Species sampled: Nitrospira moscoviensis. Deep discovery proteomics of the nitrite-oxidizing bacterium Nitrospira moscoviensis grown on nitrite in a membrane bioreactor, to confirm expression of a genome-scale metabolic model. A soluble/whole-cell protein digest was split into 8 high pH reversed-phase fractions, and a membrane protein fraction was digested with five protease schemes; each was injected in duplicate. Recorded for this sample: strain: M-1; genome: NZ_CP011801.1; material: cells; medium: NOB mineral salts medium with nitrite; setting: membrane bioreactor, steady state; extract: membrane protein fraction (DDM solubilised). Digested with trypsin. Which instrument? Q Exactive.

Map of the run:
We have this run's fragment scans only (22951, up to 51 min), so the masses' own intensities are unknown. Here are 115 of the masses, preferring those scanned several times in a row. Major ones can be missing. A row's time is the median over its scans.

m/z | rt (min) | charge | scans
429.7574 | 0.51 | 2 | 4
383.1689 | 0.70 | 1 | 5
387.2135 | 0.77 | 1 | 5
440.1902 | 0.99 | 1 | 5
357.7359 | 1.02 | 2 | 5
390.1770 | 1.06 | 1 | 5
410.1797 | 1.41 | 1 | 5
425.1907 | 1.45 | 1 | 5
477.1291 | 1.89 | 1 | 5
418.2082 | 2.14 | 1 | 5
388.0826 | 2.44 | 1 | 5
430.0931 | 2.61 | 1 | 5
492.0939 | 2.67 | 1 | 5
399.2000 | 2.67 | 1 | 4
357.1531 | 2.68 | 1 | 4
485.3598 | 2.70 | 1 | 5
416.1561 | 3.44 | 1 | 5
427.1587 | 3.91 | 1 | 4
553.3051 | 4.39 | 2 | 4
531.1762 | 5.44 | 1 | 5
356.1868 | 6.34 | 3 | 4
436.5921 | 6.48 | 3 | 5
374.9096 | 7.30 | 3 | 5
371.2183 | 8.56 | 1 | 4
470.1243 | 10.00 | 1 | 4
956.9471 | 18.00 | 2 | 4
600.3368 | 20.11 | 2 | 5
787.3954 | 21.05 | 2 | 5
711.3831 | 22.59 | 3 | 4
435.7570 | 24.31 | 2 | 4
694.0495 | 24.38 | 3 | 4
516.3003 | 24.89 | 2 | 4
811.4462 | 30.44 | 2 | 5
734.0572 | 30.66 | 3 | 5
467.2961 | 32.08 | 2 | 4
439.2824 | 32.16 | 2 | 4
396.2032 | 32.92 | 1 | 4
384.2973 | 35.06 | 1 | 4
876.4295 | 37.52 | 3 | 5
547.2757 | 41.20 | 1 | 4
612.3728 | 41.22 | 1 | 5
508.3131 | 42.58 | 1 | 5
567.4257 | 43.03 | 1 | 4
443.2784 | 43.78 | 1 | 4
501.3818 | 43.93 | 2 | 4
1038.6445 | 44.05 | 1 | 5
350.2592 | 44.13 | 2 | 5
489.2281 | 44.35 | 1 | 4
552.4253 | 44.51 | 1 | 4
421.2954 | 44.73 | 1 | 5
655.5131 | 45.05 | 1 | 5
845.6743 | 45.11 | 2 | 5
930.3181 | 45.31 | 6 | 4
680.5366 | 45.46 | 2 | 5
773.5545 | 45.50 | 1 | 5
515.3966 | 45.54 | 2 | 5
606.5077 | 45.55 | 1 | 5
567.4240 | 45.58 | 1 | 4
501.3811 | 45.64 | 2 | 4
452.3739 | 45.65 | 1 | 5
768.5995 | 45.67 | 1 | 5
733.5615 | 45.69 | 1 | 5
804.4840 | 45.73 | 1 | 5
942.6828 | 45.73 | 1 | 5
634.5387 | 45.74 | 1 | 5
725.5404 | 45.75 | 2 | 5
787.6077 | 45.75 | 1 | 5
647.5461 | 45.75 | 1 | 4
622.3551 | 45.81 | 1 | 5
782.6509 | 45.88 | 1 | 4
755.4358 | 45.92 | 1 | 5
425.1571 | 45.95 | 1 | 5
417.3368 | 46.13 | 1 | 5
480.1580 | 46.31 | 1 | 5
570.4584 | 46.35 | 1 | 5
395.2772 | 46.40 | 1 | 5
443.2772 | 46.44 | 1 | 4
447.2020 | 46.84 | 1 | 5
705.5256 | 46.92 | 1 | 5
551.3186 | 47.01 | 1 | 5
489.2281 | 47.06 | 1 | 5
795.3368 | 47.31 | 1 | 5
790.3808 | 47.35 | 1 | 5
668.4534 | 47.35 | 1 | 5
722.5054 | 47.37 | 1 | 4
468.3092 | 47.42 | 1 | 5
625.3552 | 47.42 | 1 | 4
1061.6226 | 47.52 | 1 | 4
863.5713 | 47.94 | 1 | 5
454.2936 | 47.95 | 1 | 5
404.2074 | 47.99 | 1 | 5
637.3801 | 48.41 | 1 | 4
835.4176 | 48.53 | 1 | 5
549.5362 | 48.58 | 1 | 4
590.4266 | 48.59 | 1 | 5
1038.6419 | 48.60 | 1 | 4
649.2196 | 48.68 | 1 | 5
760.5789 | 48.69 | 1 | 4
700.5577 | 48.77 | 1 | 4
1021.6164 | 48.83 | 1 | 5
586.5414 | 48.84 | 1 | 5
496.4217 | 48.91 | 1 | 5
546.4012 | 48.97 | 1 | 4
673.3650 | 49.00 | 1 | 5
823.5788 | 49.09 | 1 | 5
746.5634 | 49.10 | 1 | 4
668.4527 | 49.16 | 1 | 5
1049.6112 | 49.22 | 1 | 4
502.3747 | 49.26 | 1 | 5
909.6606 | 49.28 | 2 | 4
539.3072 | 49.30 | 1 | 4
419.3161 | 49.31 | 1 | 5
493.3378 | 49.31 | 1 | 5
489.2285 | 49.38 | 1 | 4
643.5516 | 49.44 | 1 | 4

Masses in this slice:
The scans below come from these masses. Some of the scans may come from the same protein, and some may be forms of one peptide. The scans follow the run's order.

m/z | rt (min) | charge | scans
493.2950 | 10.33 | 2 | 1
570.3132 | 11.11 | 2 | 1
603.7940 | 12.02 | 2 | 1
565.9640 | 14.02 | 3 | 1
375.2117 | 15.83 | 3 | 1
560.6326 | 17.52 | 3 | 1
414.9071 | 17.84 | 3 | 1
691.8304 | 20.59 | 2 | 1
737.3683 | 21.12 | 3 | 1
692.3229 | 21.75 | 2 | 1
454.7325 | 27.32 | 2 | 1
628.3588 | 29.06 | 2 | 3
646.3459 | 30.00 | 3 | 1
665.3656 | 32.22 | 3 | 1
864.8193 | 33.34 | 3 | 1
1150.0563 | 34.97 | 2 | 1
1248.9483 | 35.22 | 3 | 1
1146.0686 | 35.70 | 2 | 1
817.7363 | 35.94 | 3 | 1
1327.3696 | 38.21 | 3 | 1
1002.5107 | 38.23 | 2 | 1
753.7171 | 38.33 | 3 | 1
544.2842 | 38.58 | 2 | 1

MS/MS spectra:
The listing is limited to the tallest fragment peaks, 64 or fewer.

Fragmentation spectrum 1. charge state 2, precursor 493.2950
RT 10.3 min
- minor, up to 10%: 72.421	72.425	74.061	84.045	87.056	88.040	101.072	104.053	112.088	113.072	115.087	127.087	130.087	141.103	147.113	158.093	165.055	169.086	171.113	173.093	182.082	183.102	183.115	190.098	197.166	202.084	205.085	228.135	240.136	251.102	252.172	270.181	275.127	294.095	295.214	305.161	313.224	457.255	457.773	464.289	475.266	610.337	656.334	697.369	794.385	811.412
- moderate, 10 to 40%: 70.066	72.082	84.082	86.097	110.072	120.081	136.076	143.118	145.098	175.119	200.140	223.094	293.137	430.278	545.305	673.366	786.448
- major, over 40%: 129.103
Peptide matches: {"AKLQDAIAR": 0.99}
Ion assignments: 86.097 is imm L/I; 84.082 is imm K-NH3; 175.119 is y1; 786.448 is y7; 673.366 is y6; 200.140 is b2; 430.278 is y4; 545.305 is y5; 101.072 is imm Q; 313.224 is b3; 158.093 is y1-NH3; 295.214 is b3-H2O; 112.088 is imm R-NH3; 84.045 is imm Q-NH3; 457.773 is y8^2; 88.040 is imm D; 183.115 is b2-NH3; 656.334 is y6-NH3

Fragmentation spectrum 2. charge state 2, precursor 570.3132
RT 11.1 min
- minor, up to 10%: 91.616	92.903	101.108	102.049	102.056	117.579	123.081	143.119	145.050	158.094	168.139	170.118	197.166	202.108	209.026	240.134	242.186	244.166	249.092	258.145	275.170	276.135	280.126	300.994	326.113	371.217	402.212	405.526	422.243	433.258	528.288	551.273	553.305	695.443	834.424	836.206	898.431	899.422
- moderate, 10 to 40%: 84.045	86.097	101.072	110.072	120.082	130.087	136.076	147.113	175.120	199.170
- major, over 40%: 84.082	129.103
Peptide matches: {"KITM[Oxidation]VEFQK": 0.99}
Ion assignments: 129.103 is y1-H2O; 84.082 is imm K-NH3; 86.097 is imm L/I; 147.113 is y1; 120.082 is imm F; 130.087 is y1-NH3; 101.072 is imm Q; 84.045 is imm E-H2O; 102.056 is imm E; 258.145 is y2-NH3; 242.186 is b2; 275.170 is y2; 101.108 is a1; 551.273 is y4; 422.243 is y3; 898.431 is y7

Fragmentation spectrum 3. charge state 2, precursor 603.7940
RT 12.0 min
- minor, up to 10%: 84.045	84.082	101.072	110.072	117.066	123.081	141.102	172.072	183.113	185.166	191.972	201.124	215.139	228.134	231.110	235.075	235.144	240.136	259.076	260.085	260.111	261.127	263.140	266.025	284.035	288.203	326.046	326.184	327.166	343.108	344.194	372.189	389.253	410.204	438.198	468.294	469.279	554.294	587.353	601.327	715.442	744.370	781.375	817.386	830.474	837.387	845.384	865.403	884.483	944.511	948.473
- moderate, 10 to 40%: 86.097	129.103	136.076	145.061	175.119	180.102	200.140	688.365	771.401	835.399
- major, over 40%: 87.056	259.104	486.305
Peptide matches: {"SGNIM[Oxidation]SDPTLR": 0.99}
Ion assignments: 486.305 is y4; 87.056 is imm N; 259.104 is b3; 86.097 is imm L/I; 771.401 is y7-CH4SO; 688.365 is y6; 175.119 is y1; 835.399 is y7; 145.061 is b2; 200.140 is internal NI-CO; 344.194 is a4; 884.483 is y8-CH4SO; 372.189 is b4; 601.327 is y5; 469.279 is y4-NH3; 231.110 is a3; 288.203 is y2; 468.294 is y4-H2O; 261.127 is internal IM[Oxidation]; 172.072 is internal GN; 117.066 is a2; 235.075 is internal M[Oxidation]S; 389.253 is y3; 215.139 is internal TL; 228.134 is internal NI; 817.386 is y7-H2O

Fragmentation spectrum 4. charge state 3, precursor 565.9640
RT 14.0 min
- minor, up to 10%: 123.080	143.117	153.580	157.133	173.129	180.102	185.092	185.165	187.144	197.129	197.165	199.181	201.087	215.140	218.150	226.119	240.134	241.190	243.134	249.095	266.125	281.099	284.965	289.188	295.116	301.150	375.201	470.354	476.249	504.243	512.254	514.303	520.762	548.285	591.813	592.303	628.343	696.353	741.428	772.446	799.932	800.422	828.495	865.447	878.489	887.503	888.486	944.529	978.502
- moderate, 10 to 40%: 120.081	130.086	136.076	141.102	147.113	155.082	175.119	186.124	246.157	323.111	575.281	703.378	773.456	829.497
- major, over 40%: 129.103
Peptide matches: {"KITM[Oxidation]VEFQKAEEAR": 0.99}
Ion assignments: 175.119 is y1; 120.081 is imm F; 575.281 is y5; 246.157 is y2; 703.378 is y6; 504.243 is y4; 978.502 is y8; 865.447 is b7; 375.201 is y3

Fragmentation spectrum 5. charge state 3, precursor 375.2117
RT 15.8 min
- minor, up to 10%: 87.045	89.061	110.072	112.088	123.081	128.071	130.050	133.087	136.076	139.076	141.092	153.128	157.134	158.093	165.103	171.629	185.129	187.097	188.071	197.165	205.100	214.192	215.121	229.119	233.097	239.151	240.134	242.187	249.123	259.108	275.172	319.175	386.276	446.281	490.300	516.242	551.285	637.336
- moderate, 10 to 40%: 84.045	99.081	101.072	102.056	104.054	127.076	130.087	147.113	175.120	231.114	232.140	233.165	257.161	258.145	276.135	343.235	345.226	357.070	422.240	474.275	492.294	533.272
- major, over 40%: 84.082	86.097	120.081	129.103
Against scan 2, the neutral mass is about 16.00 Da lighter. Recurring here: that scan's b2, y1, y2, y3 and y4.
Peptide matches: {"KITMVEFQK": 0.99}
Ion assignments: 84.082 is imm K-NH3; 120.081 is imm F; 86.097 is imm L/I; 129.103 is y1-H2O; 84.045 is imm E-H2O; 104.054 is imm M; 258.145 is y2-NH3; 101.072 is imm Q; 102.056 is imm E; 147.113 is y1; 343.235 is b3; 130.087 is y1-NH3; 474.275 is b4; 422.240 is y3; 257.161 is y2-H2O; 533.272 is y4-H2O; 242.187 is b2; 551.285 is y4; 275.172 is y2; 446.281 is a4; 214.192 is a2

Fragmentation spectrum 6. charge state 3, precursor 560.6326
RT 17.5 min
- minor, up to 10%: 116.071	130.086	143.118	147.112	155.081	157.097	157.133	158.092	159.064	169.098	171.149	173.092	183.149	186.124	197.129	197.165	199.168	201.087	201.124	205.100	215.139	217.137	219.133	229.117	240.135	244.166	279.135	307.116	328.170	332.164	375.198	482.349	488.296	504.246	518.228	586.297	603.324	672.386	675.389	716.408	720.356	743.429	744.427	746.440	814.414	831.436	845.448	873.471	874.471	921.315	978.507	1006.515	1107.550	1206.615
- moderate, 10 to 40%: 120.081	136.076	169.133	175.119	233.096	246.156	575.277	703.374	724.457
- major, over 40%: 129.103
Relative to scan 4, this peptide measures about 15.99 Da lighter. Shared peaks include scan 4's y1, y2, y3, y4, y5, y6 and y8.
Peptide matches: {"KITMVEFQKAEEAR": 0.99}
Ion assignments: 120.081 is imm F; 175.119 is y1; 575.277 is y5; 246.156 is y2; 703.374 is y6; 978.507 is y8; 1107.550 is y9; 279.135 is y5-H2O^2; 504.246 is y4; 158.092 is y1-NH3; 1206.615 is y10; 375.198 is y3; 831.436 is y7; 814.414 is y7-NH3; 332.164 is internal TMV
Likely interfering peptide: RLIVQGGIELDGQKR, 3+, precursor 561.33. Ions: 482.349 is b4; 488.296 is y4; 603.324 is y5; 716.408 is y6; 845.448 is y7

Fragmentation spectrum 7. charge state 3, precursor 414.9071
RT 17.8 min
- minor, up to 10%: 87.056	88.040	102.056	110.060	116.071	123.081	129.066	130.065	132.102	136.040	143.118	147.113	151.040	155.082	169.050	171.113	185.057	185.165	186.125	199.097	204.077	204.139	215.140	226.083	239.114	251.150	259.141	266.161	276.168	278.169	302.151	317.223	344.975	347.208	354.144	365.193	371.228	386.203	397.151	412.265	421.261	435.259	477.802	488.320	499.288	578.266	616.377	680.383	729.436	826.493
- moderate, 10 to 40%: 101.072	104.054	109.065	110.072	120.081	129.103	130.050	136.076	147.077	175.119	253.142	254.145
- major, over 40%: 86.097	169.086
Peptide matches: {"AGKELKELLNQ": 0.95}
Ion assignments: 86.097 is imm L/I; 130.050 is y1-NH3; 101.072 is a2; 147.077 is y1; 87.056 is imm N; 102.056 is imm E; 129.066 is b2; 386.203 is b4; 499.288 is b5; 435.259 is b8^2; 371.228 is internal KEL

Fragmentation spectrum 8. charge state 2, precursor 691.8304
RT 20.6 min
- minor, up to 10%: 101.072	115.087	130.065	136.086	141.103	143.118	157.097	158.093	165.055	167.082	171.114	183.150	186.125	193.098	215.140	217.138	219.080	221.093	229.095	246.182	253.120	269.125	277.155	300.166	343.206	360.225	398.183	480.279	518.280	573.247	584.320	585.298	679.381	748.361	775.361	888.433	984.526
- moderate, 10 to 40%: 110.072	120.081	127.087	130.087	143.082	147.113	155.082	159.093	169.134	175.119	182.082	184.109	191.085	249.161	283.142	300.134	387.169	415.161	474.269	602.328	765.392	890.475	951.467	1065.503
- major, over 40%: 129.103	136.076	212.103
Peptide matches: {"YGPNWYQNNVK": 0.99}
Ion assignments: 136.076 is imm Y; 129.103 is y1-H2O; 765.392 is y6; 147.113 is y1; 130.087 is y1-NH3; 602.328 is y5; 474.269 is y4; 951.467 is y7; 159.093 is imm W; 300.134 is b3-H2O; 415.161 is b4-NH3; 269.125 is internal GPN; 398.183 is internal PNW; 585.298 is y5-NH3; 101.072 is imm Q; 246.182 is y2; 360.225 is y3; 193.098 is a2; 221.093 is b2; 748.361 is y6-NH3

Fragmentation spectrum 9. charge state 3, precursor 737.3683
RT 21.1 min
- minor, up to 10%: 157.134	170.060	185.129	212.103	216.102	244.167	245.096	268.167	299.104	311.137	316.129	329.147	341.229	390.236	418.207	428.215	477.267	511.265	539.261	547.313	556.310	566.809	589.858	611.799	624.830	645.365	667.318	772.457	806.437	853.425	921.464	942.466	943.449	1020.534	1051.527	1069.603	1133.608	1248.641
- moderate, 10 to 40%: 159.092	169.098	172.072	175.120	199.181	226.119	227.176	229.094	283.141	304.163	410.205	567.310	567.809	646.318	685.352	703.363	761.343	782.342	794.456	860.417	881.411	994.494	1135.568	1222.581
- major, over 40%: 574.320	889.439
Peptide matches: {"TTQAHQDVIGNGVWEPSGSVK": 0.99}
Ion assignments: 574.320 is y6; 889.439 is y8; 881.411 is b8; 159.092 is imm W; 782.342 is b7; 703.363 is y7; 994.494 is b9; 685.352 is y7-H2O; 172.072 is internal GN; 229.094 is internal GNG; 1222.581 is b12; 316.129 is internal WE; 667.318 is b6; 329.147 is internal PSGS; 611.799 is b12^2; 556.310 is y6-H2O; 511.265 is a5; 539.261 is b5; 390.236 is y4; 428.215 is internal PSGSV; 477.267 is y5; 1051.527 is b10

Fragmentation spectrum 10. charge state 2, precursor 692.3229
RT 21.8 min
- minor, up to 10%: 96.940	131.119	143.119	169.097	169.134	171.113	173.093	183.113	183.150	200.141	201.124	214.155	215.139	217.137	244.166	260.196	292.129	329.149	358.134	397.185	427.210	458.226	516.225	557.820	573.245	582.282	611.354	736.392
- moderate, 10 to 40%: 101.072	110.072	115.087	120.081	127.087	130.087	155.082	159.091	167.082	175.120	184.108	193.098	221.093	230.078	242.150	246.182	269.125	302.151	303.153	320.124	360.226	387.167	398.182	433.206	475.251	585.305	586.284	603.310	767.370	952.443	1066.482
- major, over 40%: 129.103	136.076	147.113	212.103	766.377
Relative to scan 8, the neutral mass is about 0.98 Da heavier. Recurring here: scan 8's b2, y1, y2 and y3. Moved by the same mass: that scan's y4 to 475.251, y5 to 603.310, y6 to 766.377, y7 to 952.443.
Peptide matches: {"YGPNWYQN[Deamidated]NVK": 0.90, "YGPNWYQNN[Deamidated]VK": 0.10}
Ion assignments, assuming the first: 129.103 is y1-H2O; 136.076 is imm Y; 766.377 is y6; 147.113 is y1; 475.251 is y4; 360.226 is y3; 130.087 is y1-NH3; 159.091 is imm W; 952.443 is y7; 398.182 is internal PNW; 603.310 is y5; 1066.482 is y8; 586.284 is y5-NH3; 269.125 is internal GPN; 246.182 is y2; 101.072 is imm Q; 221.093 is b2; 193.098 is a2; 329.149 is internal N[Deamidated]NV; 582.282 is y9^2; 358.134 is internal QN[Deamidated]N; 458.226 is y4-NH3

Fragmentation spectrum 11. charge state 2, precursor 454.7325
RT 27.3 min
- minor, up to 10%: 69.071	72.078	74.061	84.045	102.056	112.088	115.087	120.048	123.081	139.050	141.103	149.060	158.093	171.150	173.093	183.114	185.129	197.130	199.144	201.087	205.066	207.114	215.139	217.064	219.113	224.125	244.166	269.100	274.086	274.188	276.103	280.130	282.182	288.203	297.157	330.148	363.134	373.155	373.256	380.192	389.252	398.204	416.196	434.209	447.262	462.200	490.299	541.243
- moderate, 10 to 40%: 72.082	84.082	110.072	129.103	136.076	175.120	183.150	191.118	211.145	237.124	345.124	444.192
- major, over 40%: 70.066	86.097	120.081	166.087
Peptide matches: {"AGM[Oxidation]SVPIAF": 0.99}
Ion assignments: 120.081 is imm F; 166.087 is y1; 70.066 is imm P; 86.097 is imm L/I; 72.082 is imm V; 237.124 is y2; 183.150 is internal PI-CO; 444.192 is b5-H2O; 211.145 is internal PI; 345.124 is b4-H2O; 282.182 is internal PIA; 462.200 is b5; 219.113 is y2-H2O; 276.103 is b3; 541.243 is b6-H2O; 185.129 is internal IA; 363.134 is b4; 434.209 is a5; 205.066 is internal GM[Oxidation]; 398.204 is b5-CH4SO; 197.130 is internal VP; 447.262 is y4

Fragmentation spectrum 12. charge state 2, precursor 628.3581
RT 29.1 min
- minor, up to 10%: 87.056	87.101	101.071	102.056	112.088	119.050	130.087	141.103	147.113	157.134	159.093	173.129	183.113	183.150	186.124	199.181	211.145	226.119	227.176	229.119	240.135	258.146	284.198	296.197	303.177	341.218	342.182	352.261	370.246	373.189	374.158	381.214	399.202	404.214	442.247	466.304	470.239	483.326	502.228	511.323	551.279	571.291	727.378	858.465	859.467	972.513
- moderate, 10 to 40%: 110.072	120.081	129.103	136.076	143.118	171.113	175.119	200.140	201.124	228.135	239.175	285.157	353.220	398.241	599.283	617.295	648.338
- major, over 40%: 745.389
Peptide matches: {"IGINIPPFGAEK": 0.99}
Ion assignments: 745.389 is y7; 228.135 is internal IN; 120.081 is imm F; 129.103 is y1-H2O; 285.157 is internal GIN; 398.241 is b4; 171.113 is b2; 200.140 is internal IN-CO; 648.338 is y6; 143.118 is a2; 599.283 is internal PPFGAE; 147.113 is y1; 370.246 is a4; 284.198 is b3; 727.378 is y7-H2O; 404.214 is y4; 470.239 is internal PPFGA; 87.056 is imm N; 102.056 is imm E; 972.513 is y9; 130.087 is y1-NH3; 381.214 is b4-NH3; 183.150 is internal IP-CO; 483.326 is a5; 551.279 is y5; 211.145 is internal IP; 373.189 is internal PFGA; 511.323 is b5; 859.467 is y8+i; 342.182 is internal PPF; 858.465 is y8; 258.146 is y2-H2O; 341.218 is internal INI; 399.202 is internal PPFG; 502.228 is internal PFGAE

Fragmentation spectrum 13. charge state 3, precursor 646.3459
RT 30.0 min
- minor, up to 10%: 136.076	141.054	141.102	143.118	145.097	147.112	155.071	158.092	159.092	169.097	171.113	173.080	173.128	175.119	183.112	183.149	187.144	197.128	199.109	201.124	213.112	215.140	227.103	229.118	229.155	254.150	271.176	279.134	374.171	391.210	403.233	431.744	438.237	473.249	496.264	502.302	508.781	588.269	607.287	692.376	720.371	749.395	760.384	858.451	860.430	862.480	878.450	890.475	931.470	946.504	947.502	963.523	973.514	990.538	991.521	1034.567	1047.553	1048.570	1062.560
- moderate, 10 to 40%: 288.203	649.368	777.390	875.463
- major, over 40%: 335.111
Peptide matches: {"AYRESLGLTAPEFVDLR": 0.99}
Ion assignments: 288.203 is y2; 875.463 is y7; 777.390 is b7; 649.368 is y5; 227.103 is internal PE; 175.119 is y1; 1034.567 is a10; 199.109 is internal PE-CO; 890.475 is b8; 973.514 is b9-H2O; 136.076 is imm Y; 862.480 is a8; 438.237 is y7^2; 720.371 is b6; 143.118 is internal LG-CO; 947.502 is y8+i; 1062.560 is b10; 946.504 is y8; 374.171 is internal PEF; 588.269 is internal PEFVD; 201.124 is internal SL; 991.521 is b9; 215.140 is internal LT; 502.302 is y4; 271.176 is y2-NH3; 158.092 is y1-NH3; 197.128 is internal LT-H2O; 963.523 is a9; 1047.553 is y9; 692.376 is a6; 171.113 is internal LG; 607.287 is b5; 403.233 is y3; 391.210 is b3; 187.144 is internal LT-CO; 169.097 is internal AP; 141.102 is internal AP-CO; 229.118 is internal DL; 173.128 is internal SL-CO; 749.395 is a7; 183.112 is internal SL-H2O; 496.264 is b9^2

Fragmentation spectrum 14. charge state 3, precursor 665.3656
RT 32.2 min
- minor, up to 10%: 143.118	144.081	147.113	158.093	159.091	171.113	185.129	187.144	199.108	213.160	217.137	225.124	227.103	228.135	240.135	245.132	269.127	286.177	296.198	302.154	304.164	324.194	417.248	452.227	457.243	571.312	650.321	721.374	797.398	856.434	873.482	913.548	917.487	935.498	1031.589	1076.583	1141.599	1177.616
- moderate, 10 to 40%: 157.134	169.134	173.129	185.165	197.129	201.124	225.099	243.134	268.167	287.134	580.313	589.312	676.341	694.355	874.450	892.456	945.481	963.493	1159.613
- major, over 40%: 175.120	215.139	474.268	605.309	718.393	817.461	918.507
Peptide matches: {"EIVQHSPTALTVIMGLER": 0.99}
Ion assignments: 718.393 is y6; 605.309 is y5; 474.268 is y4; 175.120 is y1; 918.507 is y8; 817.461 is y7; 215.139 is a2; 963.493 is b9; 243.134 is b2; 694.355 is b6; 173.129 is internal TV-CO; 945.481 is b9-H2O; 1159.613 is b11-H2O; 157.134 is internal AL-CO; 676.341 is b6-H2O; 874.450 is b8-H2O; 580.313 is b11-H2O^2; 201.124 is internal TV; 287.134 is y2-NH3; 185.165 is internal IV-CO; 268.167 is internal TAL-H2O; 225.099 is internal HS; 892.456 is b8; 589.312 is b11^2; 171.113 is internal GL; 302.154 is internal IMG; 417.248 is y3; 1031.589 is y9; 217.137 is internal IM-CO; 185.129 is internal AL; 158.093 is y1-NH3; 304.164 is y2; 452.227 is internal VQHS; 228.135 is internal VQ; 225.124 is b2-H2O; 245.132 is internal IM; 1076.583 is b10; 457.243 is y4-NH3; 143.118 is internal GL-CO; 286.177 is internal TAL; 213.160 is internal IV; 324.194 is b3-H2O; 199.108 is internal PT; 1177.616 is b11; 935.498 is a9

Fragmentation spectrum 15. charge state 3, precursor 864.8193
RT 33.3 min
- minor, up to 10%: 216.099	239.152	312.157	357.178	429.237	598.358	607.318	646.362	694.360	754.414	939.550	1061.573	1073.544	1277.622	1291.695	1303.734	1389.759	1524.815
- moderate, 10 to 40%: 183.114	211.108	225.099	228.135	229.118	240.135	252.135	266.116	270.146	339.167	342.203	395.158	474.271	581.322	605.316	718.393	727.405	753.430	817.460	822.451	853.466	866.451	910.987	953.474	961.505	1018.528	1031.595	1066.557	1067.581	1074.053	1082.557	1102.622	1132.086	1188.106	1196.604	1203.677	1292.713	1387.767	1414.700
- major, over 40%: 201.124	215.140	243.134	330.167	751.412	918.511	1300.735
Peptide matches: {"IEVQKEIVQHSPTALTVIMGLER isolated at M+1": 0.99}
Ion assignments: 201.124 is internal TV; 243.134 is b2; 1300.735 is y12; 215.140 is a2; 918.511 is y8; 718.393 is y6; 1387.767 is y13; 228.135 is internal VQ; 1031.595 is y9; 817.460 is y7; 211.108 is internal EV-H2O; 183.114 is internal TV-H2O; 225.099 is internal HS; 474.271 is y4; 605.316 is y5; 229.118 is internal EV; 342.203 is b3; 339.167 is internal EVQ-H2O; 1102.622 is y10; 727.405 is b6; 252.135 is internal PTA-H2O; 1203.677 is y11; 270.146 is internal PTA; 581.322 is b5-NH3; 598.358 is b5; 1291.695 is b11; 754.414 is y14-NH3^2; 357.178 is internal EVQ; 1524.815 is y14; 646.362 is b11^2; 939.550 is b8; 1061.573 is y19^2

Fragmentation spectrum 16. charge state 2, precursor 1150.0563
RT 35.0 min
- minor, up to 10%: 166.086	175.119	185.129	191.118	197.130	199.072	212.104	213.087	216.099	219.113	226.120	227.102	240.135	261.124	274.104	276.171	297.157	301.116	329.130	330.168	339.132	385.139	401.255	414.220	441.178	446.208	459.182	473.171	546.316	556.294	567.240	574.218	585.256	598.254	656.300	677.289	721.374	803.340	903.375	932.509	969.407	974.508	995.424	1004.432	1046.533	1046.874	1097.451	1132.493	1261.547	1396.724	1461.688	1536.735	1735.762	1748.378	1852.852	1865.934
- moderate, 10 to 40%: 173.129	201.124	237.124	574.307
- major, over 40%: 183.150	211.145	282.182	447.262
Compared with scan 11, this peptide measures about 1390.65 Da heavier. Shared peaks include that scan's y1, y2 and y4. Moved by the same mass: that scan's b5 to 1852.852 (b18 here).
Peptide matches: {"SLETGDANDTQFKAGMSVPIAF": 0.90}
Ion assignments: 447.262 is y4; 282.182 is internal PIA; 173.129 is a2; 201.124 is b2; 237.124 is y2; 166.086 is y1; 330.168 is b3; 1852.852 is b18; 585.256 is b6-H2O; 656.300 is b7-H2O; 1261.547 is b12-H2O; 274.104 is internal TGD; 1004.432 is b10; 459.182 is internal NDTQ; 1396.724 is y13; 301.116 is internal DAN; 1735.762 is b17-H2O; 1132.493 is b11; 903.375 is b9; 219.113 is y2-H2O

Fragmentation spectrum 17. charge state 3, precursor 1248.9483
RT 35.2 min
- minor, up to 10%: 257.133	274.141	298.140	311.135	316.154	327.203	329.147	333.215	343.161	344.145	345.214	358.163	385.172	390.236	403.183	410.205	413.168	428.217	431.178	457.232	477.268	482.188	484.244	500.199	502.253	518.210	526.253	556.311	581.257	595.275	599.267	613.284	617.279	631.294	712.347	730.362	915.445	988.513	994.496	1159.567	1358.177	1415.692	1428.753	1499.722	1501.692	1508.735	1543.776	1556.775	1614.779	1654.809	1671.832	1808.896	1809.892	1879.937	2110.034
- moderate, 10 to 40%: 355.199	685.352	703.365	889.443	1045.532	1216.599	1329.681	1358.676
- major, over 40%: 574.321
Relative to scan 9, the neutral mass is about 1534.74 Da heavier. Shared peaks include scan 9's y4, y5, y6, y7 and y8.
Peptide matches: {"VSSVEDLNAN[Deamidated]GFSTLTTQAHQDVIGNGVWEPSGSVK": 0.60, "VSSVEDLNANGFSTLTTQAHQDVIGNGVWEPSGSVK isolated at M+1": 0.30}
Ion assignments, assuming the first: 574.321 is y6; 889.443 is y8; 1216.599 is y12; 703.365 is y7; 1045.532 is y10; 1329.681 is y13; 685.352 is y7-H2O; 355.199 is b4-H2O; 1358.676 is y26^2+i; 403.183 is internal SSVE; 556.311 is y6-H2O; 431.178 is internal SVED; 390.236 is y4; 1809.892 is y17+i; 617.279 is b6; 1415.692 is y27^2; 344.145 is internal VED; 274.141 is b3; 1808.896 is y17; 599.267 is b6-H2O; 1543.776 is y15; 1671.832 is y16; 1159.567 is y11; 329.147 is internal PSGS; 1428.753 is y14; 428.217 is internal PSGSV; 1358.177 is y26^2; 915.445 is b9; 1879.937 is y18; 484.244 is b5-H2O; 1499.722 is y29-NH3^2; 457.232 is internal VEDL; 477.268 is y5; 712.347 is b7-H2O; 358.163 is internal EDL; 502.253 is b5; 343.161 is internal DLN; 333.215 is y3; 730.362 is b7; 988.513 is y9; 1654.809 is y16-NH3

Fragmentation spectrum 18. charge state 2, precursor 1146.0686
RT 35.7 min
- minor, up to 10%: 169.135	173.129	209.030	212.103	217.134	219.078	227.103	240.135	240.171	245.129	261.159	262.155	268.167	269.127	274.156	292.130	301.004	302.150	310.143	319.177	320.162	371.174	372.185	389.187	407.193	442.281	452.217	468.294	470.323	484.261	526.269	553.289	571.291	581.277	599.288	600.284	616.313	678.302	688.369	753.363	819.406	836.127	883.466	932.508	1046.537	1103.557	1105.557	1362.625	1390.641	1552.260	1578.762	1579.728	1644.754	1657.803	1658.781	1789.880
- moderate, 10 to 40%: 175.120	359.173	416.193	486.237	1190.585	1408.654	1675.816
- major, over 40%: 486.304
Against scan 3, the neutral mass is about 1084.55 Da heavier. Recurring here: scan 3's y1, y4 and y6.
Peptide matches: {"SLGPFNPGIW[Dioxidation]SGNIMSDPTLR": 0.90}
Ion assignments: 486.304 is y4; 1675.816 is y15; 1190.585 is y11; 1408.654 is y12; 486.237 is internal PGIW[Dioxidation]; 359.173 is internal PFN; 416.193 is internal GPFN; 175.120 is y1; 599.288 is b6-NH3; 217.134 is internal PF-CO; 819.406 is y7; 1103.557 is y10; 268.167 is internal LGP; 688.369 is y6; 1390.641 is y12-H2O; 1657.803 is y15-H2O; 245.129 is internal PF; 302.150 is internal GPF; 212.103 is internal NP; 1789.880 is y16; 1658.781 is y15-NH3; 173.129 is a2; 484.261 is b5-H2O; 616.313 is b6; 883.466 is b9; 1046.537 is y9; 269.127 is internal NPG; 753.363 is b8-NH3; 240.135 is b3-H2O; 1578.762 is y14; 468.294 is y4-H2O

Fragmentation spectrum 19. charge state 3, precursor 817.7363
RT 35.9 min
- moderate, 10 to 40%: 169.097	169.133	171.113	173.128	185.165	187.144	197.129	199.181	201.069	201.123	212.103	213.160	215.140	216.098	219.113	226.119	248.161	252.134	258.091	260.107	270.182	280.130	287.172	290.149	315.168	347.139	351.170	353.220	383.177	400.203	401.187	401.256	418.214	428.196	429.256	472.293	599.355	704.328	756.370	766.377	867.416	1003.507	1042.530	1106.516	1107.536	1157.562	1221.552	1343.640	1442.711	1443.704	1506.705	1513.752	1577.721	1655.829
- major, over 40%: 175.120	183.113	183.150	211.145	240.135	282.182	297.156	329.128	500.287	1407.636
Peptide matches: {"AGMSVPIAFAVWDGANIERN[Deamidated]GM[Oxidation]K": 0.80, "AGMSVPIAFAVWDGAN[Deamidated]IERNGM[Oxidation]K": 0.05}
Ion assignments, assuming the first: 329.128 is b4-H2O; 1407.636 is y12; 1106.516 is y10; 1343.640 is y12-CH4SO; 1042.530 is y10-CH4SO; 260.107 is b3; 351.170 is y3; 1003.507 is y18^2; 1157.562 is y11-CH4SO; 1506.705 is y13; 1221.552 is y11; 347.139 is b4; 1443.704 is y13-CH4SO+i; 428.196 is b5-H2O; 287.172 is y3-CH4SO; 1442.711 is y13-CH4SO; 1577.721 is y14; 1513.752 is y14-CH4SO; 704.328 is y12^2

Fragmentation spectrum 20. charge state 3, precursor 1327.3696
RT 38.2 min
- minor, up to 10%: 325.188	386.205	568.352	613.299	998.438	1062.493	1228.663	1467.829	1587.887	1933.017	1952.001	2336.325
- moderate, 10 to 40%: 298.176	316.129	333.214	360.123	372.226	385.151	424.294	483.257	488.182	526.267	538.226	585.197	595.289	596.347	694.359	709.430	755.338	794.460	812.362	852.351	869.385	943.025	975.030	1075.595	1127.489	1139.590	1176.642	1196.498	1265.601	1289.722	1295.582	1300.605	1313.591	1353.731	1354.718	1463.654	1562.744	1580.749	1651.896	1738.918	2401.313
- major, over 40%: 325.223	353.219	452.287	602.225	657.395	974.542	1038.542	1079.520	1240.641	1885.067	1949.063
Peptide matches: {"GPIPM[Oxidation]DGANPIWESVPGVVVPLSGQLITTPM[Oxidation]HPNISVK": 0.90}
Ion assignments: 353.219 is internal VPGV; 657.395 is y6; 1038.542 is y9; 1949.063 is y18; 1885.067 is y18-CH4SO; 602.225 is internal PM[Oxidation]DGAN; 1079.520 is b11; 452.287 is internal PGVVV; 974.542 is y9-CH4SO; 1240.641 is y11; 869.385 is b9; 360.123 is internal PM[Oxidation]D; 1580.749 is b15; 1176.642 is y11-CH4SO; 1353.731 is y12; 483.257 is internal PLSGQ; 526.267 is internal PIWE; 794.460 is y7; 1139.590 is y10; 1289.722 is y12-CH4SO; 298.176 is internal PLS; 1562.744 is b15-H2O; 333.214 is y3; 975.030 is y18^2; 852.351 is b9-NH3; 1651.896 is y15; 1265.601 is b12; 1075.595 is y10-CH4SO; 755.338 is b8; 1463.654 is b14-H2O; 1738.918 is y16; 488.182 is internal PM[Oxidation]DGA; 1587.887 is y15-CH4SO; 386.205 is internal LSGQ; 1062.493 is b11-NH3; 325.188 is internal NPI; 613.299 is internal PIWES

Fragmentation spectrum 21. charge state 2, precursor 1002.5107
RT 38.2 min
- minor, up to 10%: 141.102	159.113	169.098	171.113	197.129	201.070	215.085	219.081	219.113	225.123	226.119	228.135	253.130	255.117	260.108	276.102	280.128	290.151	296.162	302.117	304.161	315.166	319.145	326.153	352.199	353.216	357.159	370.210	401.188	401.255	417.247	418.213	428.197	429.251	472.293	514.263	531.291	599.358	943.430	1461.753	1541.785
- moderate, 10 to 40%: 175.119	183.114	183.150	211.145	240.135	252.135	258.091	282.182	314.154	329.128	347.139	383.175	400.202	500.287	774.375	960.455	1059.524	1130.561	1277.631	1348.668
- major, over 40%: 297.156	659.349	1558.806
Peptide matches: {"AGMSVPIAFAVWDGANIER": 0.99}
Ion assignments: 1558.806 is y14; 659.349 is y6; 329.128 is b4-H2O; 183.150 is internal PI-CO; 960.455 is y8; 282.182 is internal PIA; 1348.668 is y12; 1277.631 is y11; 1130.561 is y10; 211.145 is internal PI; 1059.524 is y9; 175.119 is y1; 774.375 is y7; 500.287 is internal PIAFA; 347.139 is b4; 258.091 is internal GMS-H2O; 201.070 is internal MS-H2O; 429.251 is internal PIAF; 428.197 is b5-H2O; 599.358 is internal PIAFAV; 260.108 is b3; 197.129 is internal VP; 219.081 is internal MS; 290.151 is internal AFA; 1541.785 is y14-NH3; 304.161 is y2; 1461.753 is y13; 276.102 is internal GMS; 531.291 is y4; 219.113 is internal AF; 514.263 is y4-NH3; 171.113 is internal AV; 228.135 is internal NI; 943.430 is y8-NH3; 417.247 is y3; 319.145 is a4

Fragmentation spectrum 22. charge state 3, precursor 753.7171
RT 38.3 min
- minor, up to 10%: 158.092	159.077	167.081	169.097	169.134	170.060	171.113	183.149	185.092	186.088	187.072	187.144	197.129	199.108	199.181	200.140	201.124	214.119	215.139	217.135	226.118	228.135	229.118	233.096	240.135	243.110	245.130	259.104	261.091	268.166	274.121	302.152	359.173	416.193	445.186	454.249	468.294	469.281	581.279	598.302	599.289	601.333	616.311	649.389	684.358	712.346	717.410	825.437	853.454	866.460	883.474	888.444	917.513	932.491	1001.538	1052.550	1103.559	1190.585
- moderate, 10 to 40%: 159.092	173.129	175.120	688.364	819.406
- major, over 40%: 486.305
Against scan 18, the neutral mass is about 31.99 Da lighter. Shared peaks include scan 18's b6, b9, y1, y4, y6, y7, y10 and y11.
Peptide matches: {"SLGPFNPGIWSGNIMSDPTLR": 0.99}
Ion assignments: 486.305 is y4; 819.406 is y7; 159.092 is imm W; 688.364 is y6; 175.120 is y1; 173.129 is a2; 359.173 is internal PFN; 416.193 is internal GPFN; 217.135 is internal PF-CO; 201.124 is b2; 469.281 is y4-NH3; 268.166 is internal LGP; 883.474 is b9; 1103.559 is y10; 200.140 is internal NI-CO; 187.144 is internal TL-CO; 601.333 is y5; 215.139 is internal TL; 259.104 is internal SGN; 599.289 is b6-NH3; 197.129 is internal TL-H2O; 1190.585 is y11; 245.130 is internal PF; 228.135 is internal NI; 932.491 is y8; 616.311 is b6; 454.249 is internal PGIW; 302.152 is internal GPF; 468.294 is y4-H2O; 240.135 is b3-H2O; 158.092 is y1-NH3; 445.186 is internal WSGN; 199.108 is internal PT; 274.121 is internal WS; 171.113 is internal LG; 598.302 is b6-H2O

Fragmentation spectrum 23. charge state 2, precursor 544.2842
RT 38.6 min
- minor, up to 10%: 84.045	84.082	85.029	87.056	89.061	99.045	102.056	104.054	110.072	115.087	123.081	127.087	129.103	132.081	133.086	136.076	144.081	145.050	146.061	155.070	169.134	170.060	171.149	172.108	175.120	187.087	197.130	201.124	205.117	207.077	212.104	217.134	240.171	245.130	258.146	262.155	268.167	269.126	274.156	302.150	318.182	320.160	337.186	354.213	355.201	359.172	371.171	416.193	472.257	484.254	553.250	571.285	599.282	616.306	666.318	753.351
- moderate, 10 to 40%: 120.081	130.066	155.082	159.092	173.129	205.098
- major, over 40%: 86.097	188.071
Peptide matches: {"SLGPFNPGIW": 0.99}
Ion assignments: 86.097 is imm L/I; 205.098 is y1; 173.129 is a2; 159.092 is imm W; 120.081 is imm F; 359.172 is internal PFN; 268.167 is internal LGP; 416.193 is internal GPFN; 472.257 is y4; 201.124 is b2; 269.126 is internal NPG; 318.182 is y2; 337.186 is b4-H2O; 599.282 is b6-NH3; 302.150 is internal GPF; 484.254 is b5-H2O; 616.306 is b6; 87.056 is imm N; 258.146 is b3; 187.087 is y1-H2O; 355.201 is b4

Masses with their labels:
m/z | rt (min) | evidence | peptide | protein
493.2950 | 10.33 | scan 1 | AKLQDAIAR | Band 7 domain-containing protein (A0A0K2G9F0)
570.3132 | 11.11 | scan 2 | KITM[Oxidation]VEFQK | Band 7 domain-containing protein (A0A0K2G9F0)
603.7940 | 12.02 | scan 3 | SGNIM[Oxidation]SDPTLR | Putative Nitrite oxidoreductase, membrane subunit (A0A0K2GGE5)
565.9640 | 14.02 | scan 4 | KITM[Oxidation]VEFQKAEEAR | Band 7 domain-containing protein (A0A0K2G9F0)
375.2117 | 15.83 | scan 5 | KITMVEFQK | Band 7 domain-containing protein (A0A0K2G9F0)
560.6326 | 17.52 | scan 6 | KITMVEFQKAEEAR | Band 7 domain-containing protein (A0A0K2G9F0)
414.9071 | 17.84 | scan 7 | AGKELKELLNQ | ihfB
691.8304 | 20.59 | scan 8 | YGPNWYQNNVK | Band 7 domain-containing protein (A0A0K2G9F0)
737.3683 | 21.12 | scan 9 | TTQAHQDVIGNGVWEPSGSVK | Putative Nitrite oxidoreductase, membrane subunit (A0A0K2GGE5)
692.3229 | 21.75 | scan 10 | YGPNWYQN[Deamidated]NVK (site uncertain) | Band 7 domain-containing protein (A0A0K2G9F0)
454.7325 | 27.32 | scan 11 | AGM[Oxidation]SVPIAF | Putative Nitrite oxidoreductase, membrane subunit (A0A0K2GGE5)
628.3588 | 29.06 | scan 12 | IGINIPPFGAEK | Band 7 domain-containing protein (A0A0K2G9F0)
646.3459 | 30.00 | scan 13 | AYRESLGLTAPEFVDLR | Band 7 domain-containing protein (A0A0K2G9F0)
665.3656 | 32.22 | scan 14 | EIVQHSPTALTVIMGLER | Band 7 domain-containing protein (A0A0K2G9F0)
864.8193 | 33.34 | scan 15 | IEVQKEIVQHSPTALTVIMGLER isolated at M+1 | Band 7 domain-containing protein (A0A0K2G9F0)
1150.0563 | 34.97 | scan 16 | SLETGDANDTQFKAGMSVPIAF | Putative Nitrite oxidoreductase, membrane subunit (A0A0K2GGE5)
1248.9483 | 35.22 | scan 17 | VSSVEDLNAN[Deamidated]GFSTLTTQAHQDVIGNGVWEPSGSVK (uncertain) | Putative Nitrite oxidoreductase, membrane subunit (A0A0K2GGE5)
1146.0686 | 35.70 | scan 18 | SLGPFNPGIW[Dioxidation]SGNIMSDPTLR | Putative Nitrite oxidoreductase, membrane subunit (A0A0K2GGE5)
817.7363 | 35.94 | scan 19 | AGMSVPIAFAVWDGANIERN[Deamidated]GM[Oxidation]K (site uncertain) | Putative Nitrite oxidoreductase, membrane subunit (A0A0K2GGE5)
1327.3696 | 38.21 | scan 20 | GPIPM[Oxidation]DGANPIWESVPGVVVPLSGQLITTPM[Oxidation]HPNISVK | Putative Nitrite oxidoreductase, membrane subunit (A0A0K2GGE5)
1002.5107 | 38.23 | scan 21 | AGMSVPIAFAVWDGANIER | Putative Nitrite oxidoreductase, membrane subunit (A0A0K2GGE5)
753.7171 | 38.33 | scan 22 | SLGPFNPGIWSGNIMSDPTLR | Putative Nitrite oxidoreductase, membrane subunit (A0A0K2GGE5)
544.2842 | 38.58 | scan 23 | SLGPFNPGIW | Putative Nitrite oxidoreductase, membrane subunit (A0A0K2GGE5)

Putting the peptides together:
- Scans 1, 2, 4, 5, 6, 8, 10, 12, 13, 14 and 15: 8 peptides of Band 7 domain-containing protein (NITMOv2_1147, A0A0K2G9F0). These scans cover residues 111-121, 148-156, 200-213, 226-242 and 244-278 of its 278 residues.
- Scans 3, 9, 11, 16, 17, 18, 19, 20, 21, 22 and 23: 10 peptides of Putative Nitrite oxidoreductase, membrane subunit (NITMOv2_3624, A0A0K2GGE5). These scans cover residues 48-85, 199-255 and 271-306 of its 316 residues.